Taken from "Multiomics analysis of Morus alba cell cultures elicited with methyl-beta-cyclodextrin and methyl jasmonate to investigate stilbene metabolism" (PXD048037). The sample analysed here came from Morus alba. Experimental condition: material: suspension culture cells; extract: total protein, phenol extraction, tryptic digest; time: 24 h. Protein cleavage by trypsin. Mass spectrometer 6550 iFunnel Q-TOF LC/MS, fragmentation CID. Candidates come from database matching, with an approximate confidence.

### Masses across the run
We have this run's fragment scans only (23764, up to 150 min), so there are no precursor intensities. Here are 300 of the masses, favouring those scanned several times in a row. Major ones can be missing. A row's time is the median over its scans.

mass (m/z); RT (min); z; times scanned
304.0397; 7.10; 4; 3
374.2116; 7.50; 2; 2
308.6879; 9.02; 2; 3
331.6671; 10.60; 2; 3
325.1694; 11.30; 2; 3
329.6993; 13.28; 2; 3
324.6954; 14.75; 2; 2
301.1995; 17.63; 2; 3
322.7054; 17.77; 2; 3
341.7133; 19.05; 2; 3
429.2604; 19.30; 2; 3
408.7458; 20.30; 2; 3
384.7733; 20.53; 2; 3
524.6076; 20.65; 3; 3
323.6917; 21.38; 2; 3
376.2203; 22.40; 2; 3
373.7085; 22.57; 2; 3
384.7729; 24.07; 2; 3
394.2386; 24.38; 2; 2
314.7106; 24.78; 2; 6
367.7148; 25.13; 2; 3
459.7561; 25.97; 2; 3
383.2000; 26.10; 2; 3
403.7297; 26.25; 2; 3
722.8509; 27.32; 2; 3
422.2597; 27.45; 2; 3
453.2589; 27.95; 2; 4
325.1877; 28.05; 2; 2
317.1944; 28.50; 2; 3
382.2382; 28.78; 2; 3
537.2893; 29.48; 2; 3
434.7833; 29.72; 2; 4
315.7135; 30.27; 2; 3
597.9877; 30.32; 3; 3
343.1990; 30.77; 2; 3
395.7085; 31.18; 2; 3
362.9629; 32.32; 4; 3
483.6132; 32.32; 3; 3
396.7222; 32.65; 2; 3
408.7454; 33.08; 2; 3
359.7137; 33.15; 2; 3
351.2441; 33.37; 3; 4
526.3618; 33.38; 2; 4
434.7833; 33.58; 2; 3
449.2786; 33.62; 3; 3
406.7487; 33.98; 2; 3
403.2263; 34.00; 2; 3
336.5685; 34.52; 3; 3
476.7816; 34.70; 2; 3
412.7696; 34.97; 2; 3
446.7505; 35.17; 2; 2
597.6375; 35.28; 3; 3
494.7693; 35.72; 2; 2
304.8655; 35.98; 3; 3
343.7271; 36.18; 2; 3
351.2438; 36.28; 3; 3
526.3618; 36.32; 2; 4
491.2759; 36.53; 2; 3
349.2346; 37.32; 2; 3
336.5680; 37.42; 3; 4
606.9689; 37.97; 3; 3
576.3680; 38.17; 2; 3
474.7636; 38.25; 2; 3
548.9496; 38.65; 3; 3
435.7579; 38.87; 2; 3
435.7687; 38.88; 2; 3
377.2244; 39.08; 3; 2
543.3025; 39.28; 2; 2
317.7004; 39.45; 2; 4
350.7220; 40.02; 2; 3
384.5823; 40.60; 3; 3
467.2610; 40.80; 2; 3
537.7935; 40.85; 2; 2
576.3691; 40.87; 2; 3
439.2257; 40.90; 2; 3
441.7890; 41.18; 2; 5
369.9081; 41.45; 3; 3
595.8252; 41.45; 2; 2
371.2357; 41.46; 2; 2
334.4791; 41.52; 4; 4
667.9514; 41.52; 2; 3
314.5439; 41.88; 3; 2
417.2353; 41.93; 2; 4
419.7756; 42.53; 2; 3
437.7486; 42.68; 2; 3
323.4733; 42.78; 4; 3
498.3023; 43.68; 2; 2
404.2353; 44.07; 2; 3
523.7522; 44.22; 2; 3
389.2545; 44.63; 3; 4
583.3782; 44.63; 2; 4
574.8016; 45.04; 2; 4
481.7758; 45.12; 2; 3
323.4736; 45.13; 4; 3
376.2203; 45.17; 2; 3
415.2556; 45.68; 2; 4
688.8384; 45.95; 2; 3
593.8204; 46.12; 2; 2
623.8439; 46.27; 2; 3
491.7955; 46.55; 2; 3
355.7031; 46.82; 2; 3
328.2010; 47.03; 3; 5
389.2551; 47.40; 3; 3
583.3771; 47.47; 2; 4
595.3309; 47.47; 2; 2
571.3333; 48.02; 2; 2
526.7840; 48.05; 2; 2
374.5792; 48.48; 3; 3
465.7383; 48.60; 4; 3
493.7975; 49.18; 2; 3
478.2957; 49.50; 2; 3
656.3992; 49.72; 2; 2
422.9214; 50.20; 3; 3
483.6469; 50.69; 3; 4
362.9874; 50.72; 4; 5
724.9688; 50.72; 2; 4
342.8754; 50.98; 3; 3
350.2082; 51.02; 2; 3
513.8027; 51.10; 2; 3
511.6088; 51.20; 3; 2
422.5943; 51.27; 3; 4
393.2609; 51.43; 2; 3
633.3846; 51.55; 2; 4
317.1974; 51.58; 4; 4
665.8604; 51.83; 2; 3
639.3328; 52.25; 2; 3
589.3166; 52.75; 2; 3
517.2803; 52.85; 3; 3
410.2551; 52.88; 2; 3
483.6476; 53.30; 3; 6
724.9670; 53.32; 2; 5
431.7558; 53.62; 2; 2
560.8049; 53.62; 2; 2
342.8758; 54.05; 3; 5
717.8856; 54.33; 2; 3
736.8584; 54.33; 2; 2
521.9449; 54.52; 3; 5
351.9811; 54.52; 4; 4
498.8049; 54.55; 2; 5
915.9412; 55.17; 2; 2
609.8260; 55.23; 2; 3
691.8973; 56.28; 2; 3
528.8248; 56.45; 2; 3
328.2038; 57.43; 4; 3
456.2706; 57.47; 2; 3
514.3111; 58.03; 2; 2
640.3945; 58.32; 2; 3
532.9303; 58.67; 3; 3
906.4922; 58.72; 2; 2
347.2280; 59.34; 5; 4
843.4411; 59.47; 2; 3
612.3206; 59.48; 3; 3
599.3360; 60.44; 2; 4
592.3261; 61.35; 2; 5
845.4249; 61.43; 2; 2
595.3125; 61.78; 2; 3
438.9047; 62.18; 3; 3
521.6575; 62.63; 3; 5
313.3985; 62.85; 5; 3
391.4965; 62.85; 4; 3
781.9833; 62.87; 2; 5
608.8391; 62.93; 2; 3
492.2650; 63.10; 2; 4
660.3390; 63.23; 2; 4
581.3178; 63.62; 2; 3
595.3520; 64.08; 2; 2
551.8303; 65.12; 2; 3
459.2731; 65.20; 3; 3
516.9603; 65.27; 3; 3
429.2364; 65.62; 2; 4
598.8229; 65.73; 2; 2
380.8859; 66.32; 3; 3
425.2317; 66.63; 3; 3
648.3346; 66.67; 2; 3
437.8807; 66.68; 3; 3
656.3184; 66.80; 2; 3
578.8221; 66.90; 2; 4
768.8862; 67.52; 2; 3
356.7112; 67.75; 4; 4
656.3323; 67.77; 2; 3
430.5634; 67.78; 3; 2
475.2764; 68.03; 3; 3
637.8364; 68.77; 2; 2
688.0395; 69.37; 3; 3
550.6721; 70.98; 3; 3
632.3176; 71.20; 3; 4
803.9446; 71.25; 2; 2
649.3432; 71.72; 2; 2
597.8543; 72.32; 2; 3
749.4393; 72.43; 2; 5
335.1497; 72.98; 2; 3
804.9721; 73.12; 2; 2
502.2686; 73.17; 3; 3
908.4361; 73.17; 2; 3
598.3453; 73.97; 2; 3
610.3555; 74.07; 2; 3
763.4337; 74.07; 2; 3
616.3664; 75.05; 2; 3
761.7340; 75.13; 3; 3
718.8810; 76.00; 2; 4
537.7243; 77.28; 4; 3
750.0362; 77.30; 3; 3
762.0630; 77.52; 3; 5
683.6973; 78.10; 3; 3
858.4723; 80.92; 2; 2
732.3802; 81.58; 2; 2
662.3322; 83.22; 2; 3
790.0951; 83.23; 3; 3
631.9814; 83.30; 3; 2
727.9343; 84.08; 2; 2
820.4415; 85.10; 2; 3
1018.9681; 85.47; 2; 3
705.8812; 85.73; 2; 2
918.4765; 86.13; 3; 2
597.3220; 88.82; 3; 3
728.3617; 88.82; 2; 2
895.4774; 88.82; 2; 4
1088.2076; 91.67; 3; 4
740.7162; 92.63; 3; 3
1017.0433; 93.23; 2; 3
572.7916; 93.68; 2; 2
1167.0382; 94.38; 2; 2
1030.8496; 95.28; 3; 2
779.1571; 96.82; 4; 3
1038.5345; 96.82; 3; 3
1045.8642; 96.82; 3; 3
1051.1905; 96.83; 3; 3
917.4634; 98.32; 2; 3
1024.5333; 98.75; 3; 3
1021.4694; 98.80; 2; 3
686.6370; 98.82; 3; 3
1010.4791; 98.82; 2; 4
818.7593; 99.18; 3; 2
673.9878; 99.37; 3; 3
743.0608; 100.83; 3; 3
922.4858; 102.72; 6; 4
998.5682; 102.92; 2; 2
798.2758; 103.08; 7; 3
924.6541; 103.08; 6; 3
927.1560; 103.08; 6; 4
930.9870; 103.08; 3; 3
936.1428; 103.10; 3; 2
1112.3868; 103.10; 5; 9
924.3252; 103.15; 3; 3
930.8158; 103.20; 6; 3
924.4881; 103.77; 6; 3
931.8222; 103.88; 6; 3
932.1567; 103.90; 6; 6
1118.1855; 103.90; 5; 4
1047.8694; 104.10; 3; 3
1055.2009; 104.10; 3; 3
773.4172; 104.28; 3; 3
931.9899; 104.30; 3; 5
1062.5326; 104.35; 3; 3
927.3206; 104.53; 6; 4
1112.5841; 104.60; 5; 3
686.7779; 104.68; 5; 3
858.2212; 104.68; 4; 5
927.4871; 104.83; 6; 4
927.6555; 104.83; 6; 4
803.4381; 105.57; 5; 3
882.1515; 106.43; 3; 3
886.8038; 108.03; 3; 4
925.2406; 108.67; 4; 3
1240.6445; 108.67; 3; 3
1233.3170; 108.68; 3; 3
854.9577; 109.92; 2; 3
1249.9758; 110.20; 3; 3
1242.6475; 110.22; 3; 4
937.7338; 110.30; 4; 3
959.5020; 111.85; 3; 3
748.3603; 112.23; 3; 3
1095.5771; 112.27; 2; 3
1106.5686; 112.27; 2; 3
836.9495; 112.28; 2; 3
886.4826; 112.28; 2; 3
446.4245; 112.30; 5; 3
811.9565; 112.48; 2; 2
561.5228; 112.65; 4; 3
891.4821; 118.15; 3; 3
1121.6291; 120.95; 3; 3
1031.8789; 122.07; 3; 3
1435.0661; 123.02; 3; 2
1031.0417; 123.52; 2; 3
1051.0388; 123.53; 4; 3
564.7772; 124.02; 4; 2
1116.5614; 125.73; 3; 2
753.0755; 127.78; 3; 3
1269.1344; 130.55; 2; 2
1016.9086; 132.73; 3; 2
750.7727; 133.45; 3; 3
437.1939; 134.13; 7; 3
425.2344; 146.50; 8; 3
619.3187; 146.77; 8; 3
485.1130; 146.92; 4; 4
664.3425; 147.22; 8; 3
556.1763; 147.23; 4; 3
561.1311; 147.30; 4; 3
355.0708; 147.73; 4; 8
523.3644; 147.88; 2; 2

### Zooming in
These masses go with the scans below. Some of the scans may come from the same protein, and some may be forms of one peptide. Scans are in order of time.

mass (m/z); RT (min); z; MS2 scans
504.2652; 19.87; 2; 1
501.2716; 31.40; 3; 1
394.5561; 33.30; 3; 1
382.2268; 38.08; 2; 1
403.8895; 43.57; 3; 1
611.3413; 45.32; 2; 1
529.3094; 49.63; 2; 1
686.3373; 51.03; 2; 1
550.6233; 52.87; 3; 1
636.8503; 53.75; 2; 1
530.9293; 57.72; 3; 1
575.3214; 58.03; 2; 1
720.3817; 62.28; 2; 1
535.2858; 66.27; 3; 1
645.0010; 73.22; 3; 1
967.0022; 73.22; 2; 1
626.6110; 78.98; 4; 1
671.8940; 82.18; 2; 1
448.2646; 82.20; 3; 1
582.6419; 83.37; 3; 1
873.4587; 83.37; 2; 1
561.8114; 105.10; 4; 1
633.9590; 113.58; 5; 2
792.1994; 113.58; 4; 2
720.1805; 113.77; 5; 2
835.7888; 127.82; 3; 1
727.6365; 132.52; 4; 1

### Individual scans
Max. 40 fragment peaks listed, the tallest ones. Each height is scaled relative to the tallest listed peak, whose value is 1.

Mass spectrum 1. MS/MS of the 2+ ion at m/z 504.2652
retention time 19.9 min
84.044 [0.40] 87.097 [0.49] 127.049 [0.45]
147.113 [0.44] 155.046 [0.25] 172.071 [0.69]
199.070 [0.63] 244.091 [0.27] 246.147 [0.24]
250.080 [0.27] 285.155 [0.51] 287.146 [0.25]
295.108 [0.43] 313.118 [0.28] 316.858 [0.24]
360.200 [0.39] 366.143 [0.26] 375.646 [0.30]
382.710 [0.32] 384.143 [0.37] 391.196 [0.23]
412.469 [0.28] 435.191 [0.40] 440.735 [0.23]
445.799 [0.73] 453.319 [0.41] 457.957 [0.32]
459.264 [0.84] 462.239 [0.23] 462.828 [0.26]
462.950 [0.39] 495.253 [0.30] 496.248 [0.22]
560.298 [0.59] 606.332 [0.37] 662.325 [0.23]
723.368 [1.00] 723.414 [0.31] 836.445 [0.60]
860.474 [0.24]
Proposed sequence: GNIYVADQK, probability 98%
Protein: NHL repeat-containing protein 2 (L484_027807, W9RD48, Morus notabilis)
Peak labels:
- 147.113: y(1)
- 560.298: y(5)
- 723.368: y(6)
- 836.445: y(7)
- 172.071: b(2)
- 285.155: b(3)
- 155.046: b(2)-NH3
- 495.253: precursor-H2O++
- 391.196: internal-NIY
- 84.044: immonium Q-NH3

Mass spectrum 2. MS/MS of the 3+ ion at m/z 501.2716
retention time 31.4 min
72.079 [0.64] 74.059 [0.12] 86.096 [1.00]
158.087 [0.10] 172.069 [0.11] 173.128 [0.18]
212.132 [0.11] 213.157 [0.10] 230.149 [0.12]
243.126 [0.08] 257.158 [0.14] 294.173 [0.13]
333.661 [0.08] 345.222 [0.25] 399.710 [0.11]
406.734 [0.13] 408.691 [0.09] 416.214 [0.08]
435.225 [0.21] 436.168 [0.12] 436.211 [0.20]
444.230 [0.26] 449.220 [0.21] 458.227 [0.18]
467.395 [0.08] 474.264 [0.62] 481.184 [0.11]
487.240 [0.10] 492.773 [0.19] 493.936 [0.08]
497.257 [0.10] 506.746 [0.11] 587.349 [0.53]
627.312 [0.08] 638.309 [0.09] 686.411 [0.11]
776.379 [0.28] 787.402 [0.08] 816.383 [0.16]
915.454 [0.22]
Proposed sequence: TKGEAGTGNVIEAVR, probability 90%
Protein: pyridoxal 5'-phosphate synthase (glutamine hydrolyzing) (L484_022003, W9RXB1, Morus notabilis)
Peak labels:
- 345.222: y(3)
- 474.264: y(4)
- 587.349: y(5)
- 294.173: y(5)++
- 686.411: y(6)
- 230.149: b(2)
- 416.214: b(4)
- 487.240: b(5)
- 816.383: b(9)
- 408.691: b(9)++
- 915.454: b(10)
- 458.227: b(10)++
- 257.158: y(2)-NH3
- 627.312: b(7)-H2O
- 449.220: b(10)-H2O++
- 74.059: a(1)
- 213.157: internal-VI
- 72.079: immonium V
- 86.096: immonium L/I

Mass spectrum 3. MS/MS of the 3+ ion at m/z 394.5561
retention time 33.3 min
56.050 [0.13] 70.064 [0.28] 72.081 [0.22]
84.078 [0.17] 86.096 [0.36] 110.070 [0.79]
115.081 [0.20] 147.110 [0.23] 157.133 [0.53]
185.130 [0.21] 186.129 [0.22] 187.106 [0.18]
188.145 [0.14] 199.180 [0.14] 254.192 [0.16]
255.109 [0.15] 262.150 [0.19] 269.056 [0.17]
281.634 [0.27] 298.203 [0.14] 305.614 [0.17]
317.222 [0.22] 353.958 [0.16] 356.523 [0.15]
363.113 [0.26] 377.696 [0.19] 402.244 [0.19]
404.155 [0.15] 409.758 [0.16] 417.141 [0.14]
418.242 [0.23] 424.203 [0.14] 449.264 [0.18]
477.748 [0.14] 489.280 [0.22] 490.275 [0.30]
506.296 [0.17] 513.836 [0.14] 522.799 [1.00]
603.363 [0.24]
Proposed sequence: HFRPELLNR, probability 90%
Protein: Chaperone protein (L484_004713, W9RSC3, Morus notabilis)
Peak labels:
- 402.244: y(3)
- 449.264: y(7)++
- 522.799: y(8)++
- 424.203: b(3)-NH3
- 70.064: immonium P
- 86.096: immonium L/I
- 110.070: immonium H

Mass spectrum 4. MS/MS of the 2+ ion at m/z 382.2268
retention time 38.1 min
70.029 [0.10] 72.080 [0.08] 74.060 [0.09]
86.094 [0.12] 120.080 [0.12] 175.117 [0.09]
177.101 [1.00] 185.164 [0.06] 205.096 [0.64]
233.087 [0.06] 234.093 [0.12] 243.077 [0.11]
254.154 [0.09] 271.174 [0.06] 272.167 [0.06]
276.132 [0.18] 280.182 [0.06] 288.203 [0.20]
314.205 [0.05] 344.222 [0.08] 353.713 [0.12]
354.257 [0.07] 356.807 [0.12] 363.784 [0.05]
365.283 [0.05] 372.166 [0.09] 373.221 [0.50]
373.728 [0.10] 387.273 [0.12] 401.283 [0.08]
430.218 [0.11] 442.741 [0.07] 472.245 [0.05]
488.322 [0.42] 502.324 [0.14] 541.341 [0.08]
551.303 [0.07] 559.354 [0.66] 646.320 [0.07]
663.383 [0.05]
Proposed sequence: GFATVIR, probability 99%
Protein: Ribonuclease (L484_011603, W9RKR0, Morus notabilis)
Peak labels:
- 175.117: y(1)
- 288.203: y(2)
- 387.273: y(3)
- 488.322: y(4)
- 559.354: y(5)
- 280.182: y(5)++
- 353.713: y(6)++
- 205.096: b(2)
- 276.132: b(3)
- 271.174: y(2)-NH3
- 541.341: y(5)-H2O
- 177.101: a(2)
- 373.221: precursor-H2O++
- 314.205: internal-TVI
- 72.080: immonium V
- 74.060: immonium T
- 86.094: immonium L/I
- 120.080: immonium F

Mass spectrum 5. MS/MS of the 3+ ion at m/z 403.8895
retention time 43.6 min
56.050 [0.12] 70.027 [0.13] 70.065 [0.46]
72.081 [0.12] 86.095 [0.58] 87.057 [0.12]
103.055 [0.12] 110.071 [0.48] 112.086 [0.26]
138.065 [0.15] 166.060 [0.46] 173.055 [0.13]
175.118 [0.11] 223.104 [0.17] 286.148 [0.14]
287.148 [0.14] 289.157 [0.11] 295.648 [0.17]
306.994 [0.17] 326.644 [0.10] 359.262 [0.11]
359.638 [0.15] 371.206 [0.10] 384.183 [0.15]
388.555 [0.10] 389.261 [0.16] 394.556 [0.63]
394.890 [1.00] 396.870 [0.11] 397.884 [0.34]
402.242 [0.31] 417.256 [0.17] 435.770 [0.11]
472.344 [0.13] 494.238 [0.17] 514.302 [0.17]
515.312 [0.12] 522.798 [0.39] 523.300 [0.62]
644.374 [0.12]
Proposed sequence: (+27.99)-HFRPELLNR, probability 70%
Protein: Chaperone protein (L484_004713, W9RSC3, Morus notabilis), if the peptide is right
Peak labels:
- 175.118: y(1)
- 289.157: y(2)
- 402.242: y(3)
- 644.374: y(5)
- 371.206: y(6)++
- 522.798: y(8)++
- 166.060: b(1)
- 138.065: a(1)
- 397.884: precursor-H2O+++
- 70.065: immonium P
- 86.095: immonium L/I
- 110.071: immonium H
- 112.086: immonium R-NH3

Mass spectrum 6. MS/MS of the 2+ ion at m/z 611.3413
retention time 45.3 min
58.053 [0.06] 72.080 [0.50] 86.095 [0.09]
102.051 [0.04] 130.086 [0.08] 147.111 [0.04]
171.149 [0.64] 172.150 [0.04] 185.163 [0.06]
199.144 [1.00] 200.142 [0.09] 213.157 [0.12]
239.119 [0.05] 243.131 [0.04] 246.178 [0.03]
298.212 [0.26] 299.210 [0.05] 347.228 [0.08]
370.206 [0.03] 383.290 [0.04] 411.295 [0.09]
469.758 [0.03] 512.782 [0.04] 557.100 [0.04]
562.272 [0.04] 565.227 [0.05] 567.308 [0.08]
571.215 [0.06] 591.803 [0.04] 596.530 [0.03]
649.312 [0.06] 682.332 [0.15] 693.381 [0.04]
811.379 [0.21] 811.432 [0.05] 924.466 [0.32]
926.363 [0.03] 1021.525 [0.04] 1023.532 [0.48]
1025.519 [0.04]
Proposed sequence: VVVIEDGYTVK, probability 99%
Protein: NHL repeat-containing protein 2 (L484_027807, W9RD48, Morus notabilis)
Peak labels:
- 147.111: y(1)
- 246.178: y(2)
- 347.228: y(3)
- 567.308: y(5)
- 682.332: y(6)
- 811.379: y(7)
- 924.466: y(8)
- 1023.532: y(9)
- 199.144: b(2)
- 298.212: b(3)
- 411.295: b(4)
- 130.086: y(1)-NH3
- 171.149: a(2)
- 185.163: internal-VI-CO
- 213.157: internal-VI
- 243.131: internal-IE
- 72.080: immonium V
- 86.095: immonium L/I
- 172.150: a(2) 13C

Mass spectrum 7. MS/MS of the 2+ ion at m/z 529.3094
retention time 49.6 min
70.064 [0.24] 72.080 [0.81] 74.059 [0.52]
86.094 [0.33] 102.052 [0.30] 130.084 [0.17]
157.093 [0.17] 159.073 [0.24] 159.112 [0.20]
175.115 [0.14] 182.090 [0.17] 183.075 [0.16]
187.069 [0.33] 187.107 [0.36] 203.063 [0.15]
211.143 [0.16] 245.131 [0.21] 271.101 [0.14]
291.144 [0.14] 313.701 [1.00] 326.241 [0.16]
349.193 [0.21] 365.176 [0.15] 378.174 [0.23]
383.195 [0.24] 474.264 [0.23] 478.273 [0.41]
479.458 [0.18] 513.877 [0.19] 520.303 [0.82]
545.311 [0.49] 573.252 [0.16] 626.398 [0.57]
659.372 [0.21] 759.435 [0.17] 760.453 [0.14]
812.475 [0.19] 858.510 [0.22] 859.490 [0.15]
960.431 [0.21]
Proposed sequence: QAVTIPVMAK, probability 70%
Protein: pyridoxal 5'-phosphate synthase (glutamine hydrolyzing) (L484_022003, W9RXB1, Morus notabilis), if the peptide is right
Peak labels:
- 349.193: y(3)
- 545.311: y(5)
- 759.435: y(7)
- 858.510: y(8)
- 130.084: y(1)-NH3
- 182.090: b(2)-H2O
- 183.075: b(2)-NH3
- 383.195: b(4)-NH3
- 520.303: precursor-H2O++
- 70.064: immonium P
- 72.080: immonium V
- 74.059: immonium T
- 86.094: immonium L/I

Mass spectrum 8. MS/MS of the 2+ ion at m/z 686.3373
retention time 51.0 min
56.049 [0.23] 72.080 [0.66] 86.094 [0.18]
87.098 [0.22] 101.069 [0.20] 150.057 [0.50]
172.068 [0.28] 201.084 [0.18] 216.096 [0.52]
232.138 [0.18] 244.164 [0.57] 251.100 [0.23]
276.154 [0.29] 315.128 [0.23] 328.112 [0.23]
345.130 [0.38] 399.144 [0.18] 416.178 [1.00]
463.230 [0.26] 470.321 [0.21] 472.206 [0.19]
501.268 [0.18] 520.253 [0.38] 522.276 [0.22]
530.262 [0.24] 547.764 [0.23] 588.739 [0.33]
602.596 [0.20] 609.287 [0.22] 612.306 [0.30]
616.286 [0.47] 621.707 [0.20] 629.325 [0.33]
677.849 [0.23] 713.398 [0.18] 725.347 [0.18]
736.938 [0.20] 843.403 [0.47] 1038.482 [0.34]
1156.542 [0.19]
Proposed sequence: TNEAIATAHELAM, probability 99%
Protein: Chaperone protein (L484_004713, W9RSC3, Morus notabilis)
Peak labels:
- 150.057: y(1)
- 463.230: y(4)
- 843.403: y(8)
- 216.096: b(2)
- 416.178: b(4)
- 1038.482: b(10)
- 328.112: b(3)-NH3
- 399.144: b(4)-NH3
- 315.128: internal-NEA
- 86.094: immonium L/I

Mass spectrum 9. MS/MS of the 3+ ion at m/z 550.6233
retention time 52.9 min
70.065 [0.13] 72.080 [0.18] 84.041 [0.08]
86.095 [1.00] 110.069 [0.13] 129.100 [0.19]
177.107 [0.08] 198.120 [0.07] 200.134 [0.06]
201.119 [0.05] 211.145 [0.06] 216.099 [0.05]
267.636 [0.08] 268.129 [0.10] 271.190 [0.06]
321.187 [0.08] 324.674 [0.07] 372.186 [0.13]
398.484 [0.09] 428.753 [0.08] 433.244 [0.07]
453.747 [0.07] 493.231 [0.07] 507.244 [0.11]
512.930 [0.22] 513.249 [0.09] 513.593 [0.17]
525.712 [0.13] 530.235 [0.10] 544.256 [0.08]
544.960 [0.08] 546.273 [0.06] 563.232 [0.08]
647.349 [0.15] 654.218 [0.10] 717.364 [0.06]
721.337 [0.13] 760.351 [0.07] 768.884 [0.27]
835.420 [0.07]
Proposed sequence: IPDAHLLEQAEQSAK, probability 90%
Protein: Ribonuclease (L484_011603, W9RKR0, Morus notabilis)
Peak labels:
- 433.244: y(4)
- 768.884: y(14)++
- 211.145: b(2)
- 267.636: b(5)++
- 647.349: b(6)
- 129.100: y(1)-H2O
- 372.186: y(7)-H2O++
- 216.099: internal-QS
- 70.065: immonium P
- 86.095: immonium L/I
- 110.069: immonium H

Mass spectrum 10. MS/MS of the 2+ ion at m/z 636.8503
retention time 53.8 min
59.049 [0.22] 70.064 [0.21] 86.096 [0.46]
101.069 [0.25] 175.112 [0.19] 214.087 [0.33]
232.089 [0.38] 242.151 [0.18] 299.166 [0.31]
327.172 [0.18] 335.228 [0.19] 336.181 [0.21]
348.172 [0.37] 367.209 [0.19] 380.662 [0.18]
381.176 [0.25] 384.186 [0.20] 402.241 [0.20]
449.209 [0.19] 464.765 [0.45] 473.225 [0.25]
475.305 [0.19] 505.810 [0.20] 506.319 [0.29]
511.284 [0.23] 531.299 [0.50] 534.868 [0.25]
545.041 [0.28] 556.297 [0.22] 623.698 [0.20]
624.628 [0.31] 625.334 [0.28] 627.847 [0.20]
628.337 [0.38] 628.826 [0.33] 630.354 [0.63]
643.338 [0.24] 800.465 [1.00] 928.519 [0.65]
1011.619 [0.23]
Proposed sequence: GSSLQGIVEQVR, probability 90%
Protein: Ribonuclease (L484_011603, W9RKR0, Morus notabilis)
Peak labels:
- 402.241: y(3)
- 630.354: y(5)
- 800.465: y(7)
- 928.519: y(8)
- 464.765: y(8)++
- 232.089: b(3)
- 643.338: b(7)
- 327.172: b(4)-H2O
- 625.334: b(7)-H2O
- 627.847: precursor-H2O++
- 628.337: precursor-NH3++
- 242.151: internal-LQ
- 86.096: immonium L/I
- 101.069: immonium Q

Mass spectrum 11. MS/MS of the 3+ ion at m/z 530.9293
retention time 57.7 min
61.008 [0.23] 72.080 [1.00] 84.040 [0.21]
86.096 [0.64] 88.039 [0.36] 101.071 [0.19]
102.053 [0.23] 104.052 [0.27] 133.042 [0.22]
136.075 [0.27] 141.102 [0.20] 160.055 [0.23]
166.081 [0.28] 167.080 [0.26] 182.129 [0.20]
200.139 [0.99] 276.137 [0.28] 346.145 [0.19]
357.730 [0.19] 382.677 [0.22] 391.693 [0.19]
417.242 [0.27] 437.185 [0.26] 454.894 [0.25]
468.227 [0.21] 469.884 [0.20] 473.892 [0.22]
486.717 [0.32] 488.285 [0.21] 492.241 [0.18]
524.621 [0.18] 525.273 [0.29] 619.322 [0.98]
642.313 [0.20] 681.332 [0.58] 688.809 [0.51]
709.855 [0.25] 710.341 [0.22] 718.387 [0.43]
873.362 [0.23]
Proposed sequence: VAE(+14.02)EAGAC(+57.02)AVMALER, probability 20%; alternatively VAEE(+14.02)AGAC(+57.02)AVMALER, probability 15%
The fragments leave the site open.
Protein: pyridoxal 5'-phosphate synthase (glutamine hydrolyzing) (L484_022003, W9RXB1, Morus notabilis), if the peptide is right
Peak labels, taking the likeliest candidate:
- 417.242: y(3)
- 488.285: y(4)
- 619.322: y(5)
- 718.387: y(6)
- 642.313: b(7)
- 873.362: b(9)
- 72.080: immonium V
- 86.096: immonium L/I
- 104.052: immonium M
- 133.042: immonium C(cam)

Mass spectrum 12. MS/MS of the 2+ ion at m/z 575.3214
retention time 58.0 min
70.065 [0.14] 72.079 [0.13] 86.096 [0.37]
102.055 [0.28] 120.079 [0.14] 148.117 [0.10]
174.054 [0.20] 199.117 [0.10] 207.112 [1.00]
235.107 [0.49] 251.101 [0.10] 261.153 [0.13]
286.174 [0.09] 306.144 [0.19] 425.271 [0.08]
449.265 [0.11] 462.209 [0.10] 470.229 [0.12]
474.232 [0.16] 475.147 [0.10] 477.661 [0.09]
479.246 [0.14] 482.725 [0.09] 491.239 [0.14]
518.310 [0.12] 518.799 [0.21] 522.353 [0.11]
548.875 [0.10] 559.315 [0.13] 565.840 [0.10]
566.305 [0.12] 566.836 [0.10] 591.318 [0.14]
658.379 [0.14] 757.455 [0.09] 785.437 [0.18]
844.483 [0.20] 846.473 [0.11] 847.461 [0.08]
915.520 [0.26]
Proposed sequence: SFASVVNALNK, probability 99%
Protein: Ras GTPase-activating protein-binding protein 1 (L484_026432, W9QNW9, Morus notabilis)
Peak labels:
- 261.153: y(2)
- 559.315: y(5)
- 658.379: y(6)
- 757.455: y(7)
- 844.483: y(8)
- 915.520: y(9)
- 235.107: b(2)
- 306.144: b(3)
- 591.318: b(6)
- 449.265: y(9)-H2O++
- 474.232: b(5)-H2O
- 207.112: a(2)
- 566.305: precursor-H2O++
- 286.174: internal-SVV
- 72.079: immonium V
- 86.096: immonium L/I
- 120.079: immonium F

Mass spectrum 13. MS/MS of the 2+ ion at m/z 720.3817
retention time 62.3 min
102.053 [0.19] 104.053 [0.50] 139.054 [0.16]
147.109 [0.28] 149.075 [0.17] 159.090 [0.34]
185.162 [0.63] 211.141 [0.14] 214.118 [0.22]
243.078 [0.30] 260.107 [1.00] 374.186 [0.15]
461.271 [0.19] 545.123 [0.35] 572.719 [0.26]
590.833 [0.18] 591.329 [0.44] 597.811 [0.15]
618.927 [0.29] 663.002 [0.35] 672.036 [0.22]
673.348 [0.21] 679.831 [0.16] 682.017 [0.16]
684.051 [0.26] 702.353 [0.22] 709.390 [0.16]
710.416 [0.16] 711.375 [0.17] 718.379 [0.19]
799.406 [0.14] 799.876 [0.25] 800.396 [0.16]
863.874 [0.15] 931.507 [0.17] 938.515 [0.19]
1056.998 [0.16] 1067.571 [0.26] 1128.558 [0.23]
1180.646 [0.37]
Proposed sequence: MQLEVELHALEK, probability 90%
Protein: Chaperone protein (L484_004713, W9RSC3, Morus notabilis)
Peak labels:
- 710.416: y(6)
- 938.515: y(8)
- 1067.571: y(9)
- 1180.646: y(10)
- 590.833: y(10)++
- 260.107: b(2)
- 243.078: b(2)-NH3
- 711.375: precursor-H2O++
- 104.053: immonium M

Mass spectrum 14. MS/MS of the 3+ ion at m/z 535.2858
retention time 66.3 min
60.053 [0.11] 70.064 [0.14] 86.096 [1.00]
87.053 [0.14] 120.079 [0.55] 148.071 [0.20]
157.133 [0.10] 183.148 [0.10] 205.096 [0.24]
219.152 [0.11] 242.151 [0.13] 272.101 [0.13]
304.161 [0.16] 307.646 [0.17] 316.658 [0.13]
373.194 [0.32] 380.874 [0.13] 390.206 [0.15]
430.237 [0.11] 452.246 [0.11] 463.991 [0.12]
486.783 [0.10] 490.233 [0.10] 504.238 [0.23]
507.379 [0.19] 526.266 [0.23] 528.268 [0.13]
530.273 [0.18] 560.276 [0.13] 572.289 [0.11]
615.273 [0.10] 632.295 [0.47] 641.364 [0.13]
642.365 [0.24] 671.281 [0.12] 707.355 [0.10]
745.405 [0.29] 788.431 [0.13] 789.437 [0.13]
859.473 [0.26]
Proposed sequence: REELLFALQEAER, probability 99%
Protein: Chaperone protein (L484_004713, W9RSC3, Morus notabilis)
Peak labels:
- 304.161: y(2)
- 504.238: y(4)
- 632.295: y(5)
- 316.658: y(5)++
- 373.194: y(6)++
- 528.268: b(4)
- 641.364: b(5)
- 788.431: b(6)
- 859.473: b(7)
- 430.237: b(7)++
- 486.783: b(8)++
- 615.273: y(5)-NH3
- 307.646: y(5)-H2O++
- 530.273: y(9)-NH3++
- 242.151: internal-LQ
- 86.096: immonium L/I
- 120.079: immonium F

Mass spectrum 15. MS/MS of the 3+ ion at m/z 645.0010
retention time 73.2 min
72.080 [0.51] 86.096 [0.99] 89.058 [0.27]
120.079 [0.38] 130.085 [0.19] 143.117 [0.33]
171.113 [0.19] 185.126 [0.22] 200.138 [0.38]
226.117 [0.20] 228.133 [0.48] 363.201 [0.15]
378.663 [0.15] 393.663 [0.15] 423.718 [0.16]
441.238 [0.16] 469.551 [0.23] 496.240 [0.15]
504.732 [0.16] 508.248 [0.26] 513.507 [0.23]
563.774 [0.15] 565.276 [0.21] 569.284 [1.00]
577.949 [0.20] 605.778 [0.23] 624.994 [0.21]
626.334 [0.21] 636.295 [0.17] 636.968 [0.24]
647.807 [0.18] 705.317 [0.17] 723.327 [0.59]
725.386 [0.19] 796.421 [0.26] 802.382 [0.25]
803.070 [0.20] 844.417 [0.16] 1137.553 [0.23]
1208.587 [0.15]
Proposed sequence: NINVNAVAPGFIASDMTAK, probability 90%
Protein: 3-oxoacyl-[acyl-carrier-protein] reductase (L484_006908, W9RYU2, Morus notabilis)
Peak labels:
- 565.276: y(5)
- 723.327: y(7)
- 1137.553: y(11)
- 569.284: y(11)++
- 1208.587: y(12)
- 228.133: b(2)
- 441.238: b(4)
- 626.334: b(6)
- 725.386: b(7)
- 796.421: b(8)
- 130.085: y(1)-NH3
- 705.317: y(7)-H2O
- 844.417: y(17)-H2O++
- 200.138: a(2)
- 143.117: internal-AV-CO
- 171.113: internal-AV
- 185.126: internal-IA
- 226.117: internal-APG
- 72.080: immonium V
- 86.096: immonium L/I
- 120.079: immonium F

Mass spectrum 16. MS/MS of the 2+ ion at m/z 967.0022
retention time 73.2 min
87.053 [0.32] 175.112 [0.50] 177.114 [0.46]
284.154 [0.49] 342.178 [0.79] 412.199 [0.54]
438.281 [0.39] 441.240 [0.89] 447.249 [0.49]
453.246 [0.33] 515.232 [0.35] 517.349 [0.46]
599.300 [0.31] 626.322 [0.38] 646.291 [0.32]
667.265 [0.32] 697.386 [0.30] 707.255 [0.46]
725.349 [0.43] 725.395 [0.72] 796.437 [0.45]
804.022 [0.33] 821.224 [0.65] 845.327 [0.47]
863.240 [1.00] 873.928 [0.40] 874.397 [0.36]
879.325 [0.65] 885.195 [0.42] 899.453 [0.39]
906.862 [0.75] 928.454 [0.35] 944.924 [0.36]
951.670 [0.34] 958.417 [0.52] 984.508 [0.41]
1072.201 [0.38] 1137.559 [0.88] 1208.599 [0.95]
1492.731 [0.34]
The same neutral mass as scan 15, in a different charge state and at about the same time. The peaks in common include scan 15's b(4), b(6), b(7), b(8), y(11) and y(12).
Proposed sequence: NINVNAVAPGFIASDMTAK, probability 90%
Protein: 3-oxoacyl-[acyl-carrier-protein] reductase (L484_006908, W9RYU2, Morus notabilis)
Peak labels:
- 1137.559: y(11)
- 1208.599: y(12)
- 1492.731: y(15)
- 342.178: b(3)
- 441.240: b(4)
- 626.322: b(6)
- 725.395: b(7)
- 796.437: b(8)

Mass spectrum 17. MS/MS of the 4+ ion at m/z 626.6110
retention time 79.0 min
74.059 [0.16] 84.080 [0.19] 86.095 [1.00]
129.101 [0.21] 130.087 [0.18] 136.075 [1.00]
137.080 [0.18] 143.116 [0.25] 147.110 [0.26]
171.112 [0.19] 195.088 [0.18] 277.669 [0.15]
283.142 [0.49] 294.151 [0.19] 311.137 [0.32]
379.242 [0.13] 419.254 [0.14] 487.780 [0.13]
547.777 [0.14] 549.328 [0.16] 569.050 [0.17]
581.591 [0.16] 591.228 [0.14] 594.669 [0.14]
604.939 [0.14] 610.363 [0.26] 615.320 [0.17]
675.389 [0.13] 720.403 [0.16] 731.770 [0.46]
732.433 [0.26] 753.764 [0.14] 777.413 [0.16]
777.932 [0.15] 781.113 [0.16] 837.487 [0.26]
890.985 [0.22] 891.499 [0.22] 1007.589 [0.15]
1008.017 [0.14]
Proposed sequence: YFGLDKPGLHVGIVGLGGLGHVAVK, probability 90%
Protein: mannitol dehydrogenase (L484_002334, W9R066, Morus notabilis)
Peak labels:
- 147.110: y(1)
- 74.059: y(1)++
- 610.363: y(6)
- 837.487: y(9)
- 419.254: y(9)++
- 1007.589: y(11)
- 731.770: y(23)+++
- 311.137: b(2)
- 777.413: b(15)++
- 890.985: b(18)++
- 129.101: y(1)-H2O
- 130.087: y(1)-NH3
- 283.142: a(2)
- 143.116: internal-GL-CO
- 171.112: internal-GL
- 195.088: internal-GH
- 294.151: internal-HVG
- 84.080: immonium K-NH3
- 86.095: immonium L/I
- 136.075: immonium Y
- 137.080: immonium Y 13C

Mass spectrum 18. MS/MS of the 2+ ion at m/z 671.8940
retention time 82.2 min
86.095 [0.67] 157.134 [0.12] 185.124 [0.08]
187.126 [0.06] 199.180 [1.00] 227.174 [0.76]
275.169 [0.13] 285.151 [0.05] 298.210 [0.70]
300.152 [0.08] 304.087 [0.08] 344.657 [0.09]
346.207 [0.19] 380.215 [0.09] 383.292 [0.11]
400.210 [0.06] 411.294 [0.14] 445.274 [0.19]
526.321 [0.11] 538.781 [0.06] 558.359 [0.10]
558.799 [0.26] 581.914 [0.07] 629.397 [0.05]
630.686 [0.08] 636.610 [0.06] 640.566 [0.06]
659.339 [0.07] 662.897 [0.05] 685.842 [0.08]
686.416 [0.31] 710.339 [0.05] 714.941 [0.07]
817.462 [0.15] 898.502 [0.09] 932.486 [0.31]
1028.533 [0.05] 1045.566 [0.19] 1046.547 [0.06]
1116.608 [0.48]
Proposed sequence: LIALDMGALVAGAK, probability 99%
Protein: Chaperone protein (L484_004713, W9RSC3, Morus notabilis)
Peak labels:
- 275.169: y(3)
- 346.207: y(4)
- 445.274: y(5)
- 558.359: y(6)
- 629.397: y(7)
- 686.416: y(8)
- 817.462: y(9)
- 932.486: y(10)
- 1045.566: y(11)
- 1116.608: y(12)
- 558.799: y(12)++
- 227.174: b(2)
- 298.210: b(3)
- 411.294: b(4)
- 526.321: b(5)
- 898.502: b(9)
- 1028.533: y(11)-NH3
- 199.180: a(2)
- 300.152: internal-ALD
- 86.095: immonium L/I

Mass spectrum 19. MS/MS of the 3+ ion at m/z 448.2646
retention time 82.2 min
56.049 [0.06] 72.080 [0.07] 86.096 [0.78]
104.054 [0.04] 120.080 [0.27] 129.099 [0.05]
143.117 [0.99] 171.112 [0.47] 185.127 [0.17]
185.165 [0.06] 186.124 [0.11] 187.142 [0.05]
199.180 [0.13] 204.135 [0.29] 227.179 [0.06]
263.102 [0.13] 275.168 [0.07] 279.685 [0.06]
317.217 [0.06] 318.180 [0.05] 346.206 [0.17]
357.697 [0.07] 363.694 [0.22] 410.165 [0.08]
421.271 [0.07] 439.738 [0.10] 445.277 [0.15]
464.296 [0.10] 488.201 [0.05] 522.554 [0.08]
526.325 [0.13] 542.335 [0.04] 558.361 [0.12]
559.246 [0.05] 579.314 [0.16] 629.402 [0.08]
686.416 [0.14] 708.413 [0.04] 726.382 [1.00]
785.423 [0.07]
Same neutral mass as scan 18, in a different charge state and at about the same time. The peaks in common include scan 18's b(2), b(5), y(3), y(4), y(5), y(6), y(7) and y(8).
Proposed sequence: LIALDMGALVAGAK, probability 95%
Protein: Chaperone protein (L484_004713, W9RSC3, Morus notabilis)
Peak labels:
- 275.168: y(3)
- 346.206: y(4)
- 445.277: y(5)
- 558.361: y(6)
- 279.685: y(6)++
- 629.402: y(7)
- 686.416: y(8)
- 227.179: b(2)
- 526.325: b(5)
- 785.423: b(8)
- 199.180: a(2)
- 72.080: immonium V
- 86.096: immonium L/I
- 104.054: immonium M

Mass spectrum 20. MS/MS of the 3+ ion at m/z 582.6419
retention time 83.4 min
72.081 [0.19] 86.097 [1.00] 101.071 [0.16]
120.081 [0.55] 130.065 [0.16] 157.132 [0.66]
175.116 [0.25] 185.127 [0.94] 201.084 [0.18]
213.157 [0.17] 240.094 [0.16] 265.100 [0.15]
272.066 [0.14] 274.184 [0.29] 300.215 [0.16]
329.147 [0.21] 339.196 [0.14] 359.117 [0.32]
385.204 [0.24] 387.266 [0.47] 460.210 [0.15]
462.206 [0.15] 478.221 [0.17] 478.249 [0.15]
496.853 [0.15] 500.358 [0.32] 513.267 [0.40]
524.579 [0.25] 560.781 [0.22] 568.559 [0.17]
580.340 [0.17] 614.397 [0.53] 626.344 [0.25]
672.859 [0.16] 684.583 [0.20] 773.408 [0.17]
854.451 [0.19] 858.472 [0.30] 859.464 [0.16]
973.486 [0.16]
Proposed sequence: ALAEQLFDDENLLVR, probability 99%
Protein: Chaperone protein (L484_004713, W9RSC3, Morus notabilis)
Peak labels:
- 175.116: y(1)
- 274.184: y(2)
- 387.266: y(3)
- 500.358: y(4)
- 614.397: y(5)
- 858.472: y(7)
- 973.486: y(8)
- 560.781: y(9)++
- 185.127: b(2)
- 385.204: b(4)
- 513.267: b(5)
- 626.344: b(6)
- 773.408: b(7)
- 478.249: y(8)-H2O++
- 157.132: a(2)
- 201.084: internal-AE
- 213.157: internal-LV
- 359.117: internal-DEN
- 72.081: immonium V
- 86.097: immonium L/I
- 101.071: immonium Q
- 120.081: immonium F

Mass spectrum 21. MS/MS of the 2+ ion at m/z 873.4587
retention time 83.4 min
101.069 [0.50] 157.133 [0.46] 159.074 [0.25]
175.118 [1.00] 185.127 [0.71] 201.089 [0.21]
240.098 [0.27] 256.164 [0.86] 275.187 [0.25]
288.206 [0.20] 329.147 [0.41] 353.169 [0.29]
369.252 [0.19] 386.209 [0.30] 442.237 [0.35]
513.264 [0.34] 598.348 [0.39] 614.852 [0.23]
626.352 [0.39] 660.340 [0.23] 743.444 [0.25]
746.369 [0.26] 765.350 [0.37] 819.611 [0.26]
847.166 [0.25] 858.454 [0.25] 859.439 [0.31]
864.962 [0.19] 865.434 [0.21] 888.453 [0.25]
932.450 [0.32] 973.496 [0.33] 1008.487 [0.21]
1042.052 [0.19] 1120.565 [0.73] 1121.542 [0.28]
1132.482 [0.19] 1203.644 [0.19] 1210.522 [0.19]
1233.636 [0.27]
The same neutral mass as scan 20, at another charge and at about the same time. Shared peaks include scan 20's b(2), b(5), b(6), y(1), y(7) and y(8).
Proposed sequence: ALAEQLFDDENLLVR, probability 99%
Protein: Chaperone protein (L484_004713, W9RSC3, Morus notabilis)
Peak labels:
- 175.118: y(1)
- 743.444: y(6)
- 858.454: y(7)
- 973.496: y(8)
- 1120.565: y(9)
- 1233.636: y(10)
- 185.127: b(2)
- 256.164: b(3)
- 513.264: b(5)
- 626.352: b(6)
- 888.453: b(8)
- 157.133: a(2)
- 101.069: immonium Q

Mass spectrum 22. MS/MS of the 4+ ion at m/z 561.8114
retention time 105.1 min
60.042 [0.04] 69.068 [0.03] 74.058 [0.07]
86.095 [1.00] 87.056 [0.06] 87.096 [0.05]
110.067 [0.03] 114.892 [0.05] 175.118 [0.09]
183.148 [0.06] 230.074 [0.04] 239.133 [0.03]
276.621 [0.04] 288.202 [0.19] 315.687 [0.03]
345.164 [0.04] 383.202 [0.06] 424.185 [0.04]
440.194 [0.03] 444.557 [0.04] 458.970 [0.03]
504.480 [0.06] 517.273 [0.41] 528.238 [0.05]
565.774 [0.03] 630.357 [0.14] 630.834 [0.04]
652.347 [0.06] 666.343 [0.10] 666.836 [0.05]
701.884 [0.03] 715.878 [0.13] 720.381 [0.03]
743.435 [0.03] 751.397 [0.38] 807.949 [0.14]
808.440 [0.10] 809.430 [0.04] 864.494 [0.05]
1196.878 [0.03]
Proposed sequence: SAGHAQFTPLHLAVALINDLR, probability 90%
Protein: Chaperone protein (L484_004713, W9RSC3, Morus notabilis)
Peak labels:
- 175.118: y(1)
- 288.202: y(2)
- 517.273: y(4)
- 630.357: y(5)
- 315.687: y(5)++
- 743.435: y(6)
- 630.834: b(12)++
- 666.343: b(13)++
- 715.878: b(14)++
- 751.397: b(15)++
- 807.949: b(16)++
- 864.494: b(17)++
- 565.774: b(11)-NH3++
- 86.095: immonium L/I
- 87.056: immonium N

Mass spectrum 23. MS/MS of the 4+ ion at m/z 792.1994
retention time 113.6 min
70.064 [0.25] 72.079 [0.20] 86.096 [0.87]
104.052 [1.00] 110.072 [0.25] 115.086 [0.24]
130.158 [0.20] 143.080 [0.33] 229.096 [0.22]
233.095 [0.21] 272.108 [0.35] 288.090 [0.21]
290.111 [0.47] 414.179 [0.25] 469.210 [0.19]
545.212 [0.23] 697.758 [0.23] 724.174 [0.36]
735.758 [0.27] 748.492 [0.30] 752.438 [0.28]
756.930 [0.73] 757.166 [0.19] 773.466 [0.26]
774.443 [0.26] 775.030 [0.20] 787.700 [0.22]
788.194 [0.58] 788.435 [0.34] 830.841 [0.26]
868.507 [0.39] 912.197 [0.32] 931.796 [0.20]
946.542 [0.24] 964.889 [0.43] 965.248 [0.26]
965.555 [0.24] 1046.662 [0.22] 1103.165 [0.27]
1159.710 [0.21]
Proposed sequence: AAMGTMDGIIDTVSAVHPLLPLIGLLKPHGK, probability 60%
Protein: mannitol dehydrogenase (L484_002334, W9R066, Morus notabilis), if the peptide is right
Peak labels:
- 748.492: y(14)++
- 1103.165: y(21)++
- 1159.710: y(22)++
- 773.466: y(22)+++
- 868.507: y(25)+++
- 912.197: y(26)+++
- 964.889: y(28)+++
- 143.080: b(2)
- 414.179: b(5)-H2O
- 545.212: b(6)-H2O
- 115.086: a(2)
- 787.700: precursor-H2O++++
- 233.095: internal-TM
- 70.064: immonium P
- 72.079: immonium V
- 86.096: immonium L/I
- 104.052: immonium M
- 110.072: immonium H

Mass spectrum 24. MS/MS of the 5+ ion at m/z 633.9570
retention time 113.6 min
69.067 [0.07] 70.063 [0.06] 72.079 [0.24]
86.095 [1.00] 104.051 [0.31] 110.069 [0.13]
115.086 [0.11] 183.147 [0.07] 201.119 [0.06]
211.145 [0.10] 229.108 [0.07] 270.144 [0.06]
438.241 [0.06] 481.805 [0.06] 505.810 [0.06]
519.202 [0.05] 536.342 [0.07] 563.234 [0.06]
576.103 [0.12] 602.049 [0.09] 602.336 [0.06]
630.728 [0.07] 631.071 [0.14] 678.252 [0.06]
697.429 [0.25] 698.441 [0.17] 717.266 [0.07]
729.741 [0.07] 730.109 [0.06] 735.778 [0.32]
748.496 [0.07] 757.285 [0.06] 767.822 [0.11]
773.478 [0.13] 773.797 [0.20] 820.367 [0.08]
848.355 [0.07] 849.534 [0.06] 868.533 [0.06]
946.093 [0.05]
Proposed sequence: AAMGTMDGIIDTVSAVHPLLPLIGLLKPHGK, probability 90%
Protein: mannitol dehydrogenase (L484_002334, W9R066, Morus notabilis)
Peak labels:
- 438.241: y(4)
- 849.534: y(8)
- 481.805: y(9)++
- 748.496: y(14)++
- 630.728: y(18)+++
- 697.429: y(20)+++
- 735.778: y(21)+++
- 773.478: y(22)+++
- 563.234: b(6)
- 678.252: b(7)
- 848.355: b(9)
- 717.266: b(8)-H2O
- 115.086: a(2)
- 820.367: a(9)
- 211.145: internal-PL
- 70.063: immonium P
- 72.079: immonium V
- 86.095: immonium L/I
- 104.051: immonium M
- 110.069: immonium H

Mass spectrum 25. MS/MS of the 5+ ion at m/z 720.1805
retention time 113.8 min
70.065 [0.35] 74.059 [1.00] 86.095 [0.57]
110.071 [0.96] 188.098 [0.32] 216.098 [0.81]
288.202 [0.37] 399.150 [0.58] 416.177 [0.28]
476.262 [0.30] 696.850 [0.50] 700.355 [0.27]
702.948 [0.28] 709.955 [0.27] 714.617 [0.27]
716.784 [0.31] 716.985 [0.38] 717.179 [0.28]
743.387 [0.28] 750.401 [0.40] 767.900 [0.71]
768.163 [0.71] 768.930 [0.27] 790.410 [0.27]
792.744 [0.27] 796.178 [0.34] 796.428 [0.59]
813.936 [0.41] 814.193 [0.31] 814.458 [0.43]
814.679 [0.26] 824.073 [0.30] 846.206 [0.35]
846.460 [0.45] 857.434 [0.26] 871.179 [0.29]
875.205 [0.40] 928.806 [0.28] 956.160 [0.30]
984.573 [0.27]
Proposed sequence: TNEAIATAHELAMSAGHAQFTPLHLAVALINDLR, probability 60%
Protein: Chaperone protein (L484_004713, W9RSC3, Morus notabilis), if the peptide is right
Peak labels:
- 288.202: y(2)
- 984.573: y(9)
- 216.098: b(2)
- 416.177: b(4)
- 399.150: b(4)-NH3
- 74.059: a(1)
- 716.784: precursor-NH3^5
- 70.065: immonium P
- 86.095: immonium L/I
- 110.071: immonium H
- 716.985: precursor-NH3^5 13C
- 717.179: precursor-NH3^5 13C2

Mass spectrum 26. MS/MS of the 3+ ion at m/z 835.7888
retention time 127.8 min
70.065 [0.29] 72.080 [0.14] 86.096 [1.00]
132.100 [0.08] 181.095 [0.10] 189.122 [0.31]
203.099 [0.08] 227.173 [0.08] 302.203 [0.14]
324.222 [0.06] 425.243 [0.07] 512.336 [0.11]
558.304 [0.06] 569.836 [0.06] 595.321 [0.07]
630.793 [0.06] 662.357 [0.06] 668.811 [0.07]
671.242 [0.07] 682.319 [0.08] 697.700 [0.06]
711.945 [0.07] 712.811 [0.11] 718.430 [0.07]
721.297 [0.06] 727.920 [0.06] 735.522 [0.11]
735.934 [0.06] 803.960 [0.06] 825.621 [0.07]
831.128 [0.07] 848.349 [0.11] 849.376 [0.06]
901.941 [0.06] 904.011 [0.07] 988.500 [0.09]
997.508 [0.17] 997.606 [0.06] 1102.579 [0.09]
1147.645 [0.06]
Proposed sequence: AAMGTMDGIIDTVSAVHPLLPLIGL, probability 60%
Protein: mannitol dehydrogenase (L484_002334, W9R066, Morus notabilis), if the peptide is right
Peak labels:
- 132.100: y(1)
- 189.122: y(2)
- 302.203: y(3)
- 512.336: y(5)
- 848.349: b(9)
- 997.508: b(20)++
- 1102.579: b(22)++
- 988.500: b(20)-H2O++
- 227.173: internal-II
- 324.222: internal-PLL
- 70.065: immonium P
- 72.080: immonium V
- 86.096: immonium L/I

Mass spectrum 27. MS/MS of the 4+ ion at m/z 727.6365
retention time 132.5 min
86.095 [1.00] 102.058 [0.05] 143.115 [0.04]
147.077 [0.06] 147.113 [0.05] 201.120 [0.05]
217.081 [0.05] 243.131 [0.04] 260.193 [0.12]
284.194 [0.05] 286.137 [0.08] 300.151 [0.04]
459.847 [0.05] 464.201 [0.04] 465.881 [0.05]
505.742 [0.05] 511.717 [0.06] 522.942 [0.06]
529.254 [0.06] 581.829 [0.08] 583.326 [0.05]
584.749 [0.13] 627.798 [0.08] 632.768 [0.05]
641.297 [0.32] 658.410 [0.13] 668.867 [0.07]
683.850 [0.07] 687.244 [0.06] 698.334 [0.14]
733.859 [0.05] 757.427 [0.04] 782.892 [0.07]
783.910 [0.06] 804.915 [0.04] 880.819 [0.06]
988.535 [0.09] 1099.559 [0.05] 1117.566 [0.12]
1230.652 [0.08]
Proposed sequence: AC(+57.02)GDTHLAVDQLILGLLEDSQIGDLLK, probability 90%
Protein: Chaperone protein (L484_004713, W9RSC3, Morus notabilis)
Peak labels:
- 147.113: y(1)
- 260.193: y(2)
- 658.410: y(6)
- 988.535: y(9)
- 1117.566: y(10)
- 1230.652: y(11)
- 757.427: y(14)++
- 584.749: b(11)++
- 641.297: b(12)++
- 782.892: b(15)++
- 1099.559: y(10)-H2O
- 511.717: b(10)-H2O++
- 217.081: internal-DT
- 243.131: internal-LE
- 284.194: internal-LAV
- 286.137: internal-AVD
- 86.095: immonium L/I

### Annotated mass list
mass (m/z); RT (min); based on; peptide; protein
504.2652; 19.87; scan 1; GNIYVADQK; NHL repeat-containing protein 2 (W9RD48)
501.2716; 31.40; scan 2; TKGEAGTGNVIEAVR; pyridoxal 5'-phosphate synthase (glutamine hydrolyzing) (W9RXB1)
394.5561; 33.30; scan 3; HFRPELLNR; Chaperone protein (W9RSC3)
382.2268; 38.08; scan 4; GFATVIR; Ribonuclease (W9RKR0)
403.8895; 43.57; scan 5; (+27.99)-HFRPELLNR (uncertain); Chaperone protein (W9RSC3), if the peptide is right
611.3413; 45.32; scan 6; VVVIEDGYTVK; NHL repeat-containing protein 2 (W9RD48)
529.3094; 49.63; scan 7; QAVTIPVMAK (uncertain); pyridoxal 5'-phosphate synthase (glutamine hydrolyzing) (W9RXB1), if the peptide is right
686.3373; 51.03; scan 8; TNEAIATAHELAM; Chaperone protein (W9RSC3)
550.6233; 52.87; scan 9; IPDAHLLEQAEQSAK; Ribonuclease (W9RKR0)
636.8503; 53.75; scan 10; GSSLQGIVEQVR; Ribonuclease (W9RKR0)
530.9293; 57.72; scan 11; VAE(+14.02)EAGAC(+57.02)AVMALER (only a guess); pyridoxal 5'-phosphate synthase (glutamine hydrolyzing) (W9RXB1), if the peptide is right
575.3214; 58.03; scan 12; SFASVVNALNK; Ras GTPase-activating protein-binding protein 1 (W9QNW9)
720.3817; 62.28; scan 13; MQLEVELHALEK; Chaperone protein (W9RSC3)
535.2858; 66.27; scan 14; REELLFALQEAER; Chaperone protein (W9RSC3)
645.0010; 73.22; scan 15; NINVNAVAPGFIASDMTAK; 3-oxoacyl-[acyl-carrier-protein] reductase (W9RYU2)
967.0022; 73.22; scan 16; NINVNAVAPGFIASDMTAK; 3-oxoacyl-[acyl-carrier-protein] reductase (W9RYU2)
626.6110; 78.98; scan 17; YFGLDKPGLHVGIVGLGGLGHVAVK; mannitol dehydrogenase (W9R066)
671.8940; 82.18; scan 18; LIALDMGALVAGAK; Chaperone protein (W9RSC3)
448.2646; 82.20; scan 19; LIALDMGALVAGAK; Chaperone protein (W9RSC3)
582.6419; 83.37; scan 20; ALAEQLFDDENLLVR; Chaperone protein (W9RSC3)
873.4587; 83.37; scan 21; ALAEQLFDDENLLVR; Chaperone protein (W9RSC3)
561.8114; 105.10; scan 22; SAGHAQFTPLHLAVALINDLR; Chaperone protein (W9RSC3)
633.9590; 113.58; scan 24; AAMGTMDGIIDTVSAVHPLLPLIGLLKPHGK; mannitol dehydrogenase (W9R066)
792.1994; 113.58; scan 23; AAMGTMDGIIDTVSAVHPLLPLIGLLKPHGK (uncertain); mannitol dehydrogenase (W9R066), if the peptide is right
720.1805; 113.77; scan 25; TNEAIATAHELAMSAGHAQFTPLHLAVALINDLR (uncertain); Chaperone protein (W9RSC3), if the peptide is right
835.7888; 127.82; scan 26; AAMGTMDGIIDTVSAVHPLLPLIGL (uncertain); mannitol dehydrogenase (W9R066), if the peptide is right
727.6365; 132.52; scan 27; AC(+57.02)GDTHLAVDQLILGLLEDSQIGDLLK; Chaperone protein (W9RSC3)

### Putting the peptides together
- Scans 1 and 6: 2 peptides of NHL repeat-containing protein 2 (L484_027807, W9RD48, Morus notabilis). These scans cover residues 26-36 and 117-125 of its 423 residues.
- Scans 3, 8, 13, 14, 18, 19, 20, 21, 22 and 27: 8 peptides of Chaperone protein (L484_004713, W9RSC3, Morus notabilis). These scans cover residues 10-43, 103-129, 239-252, 422-433, 481-493, 618-632 and 750-758 of its 911 residues. Scans 5 and 25 may belong here too.
- Scans 4, 9 and 10: 3 peptides of Ribonuclease (L484_011603, W9RKR0, Morus notabilis). These scans cover residues 188-199, 516-522 and 687-701 of its 986 residues.
- Scans 17 and 24: 2 peptides of mannitol dehydrogenase (L484_002334, W9R066, Morus notabilis). These scans cover residues 177-201 and 243-273 of its 364 residues. Scans 23 and 26 may belong here too.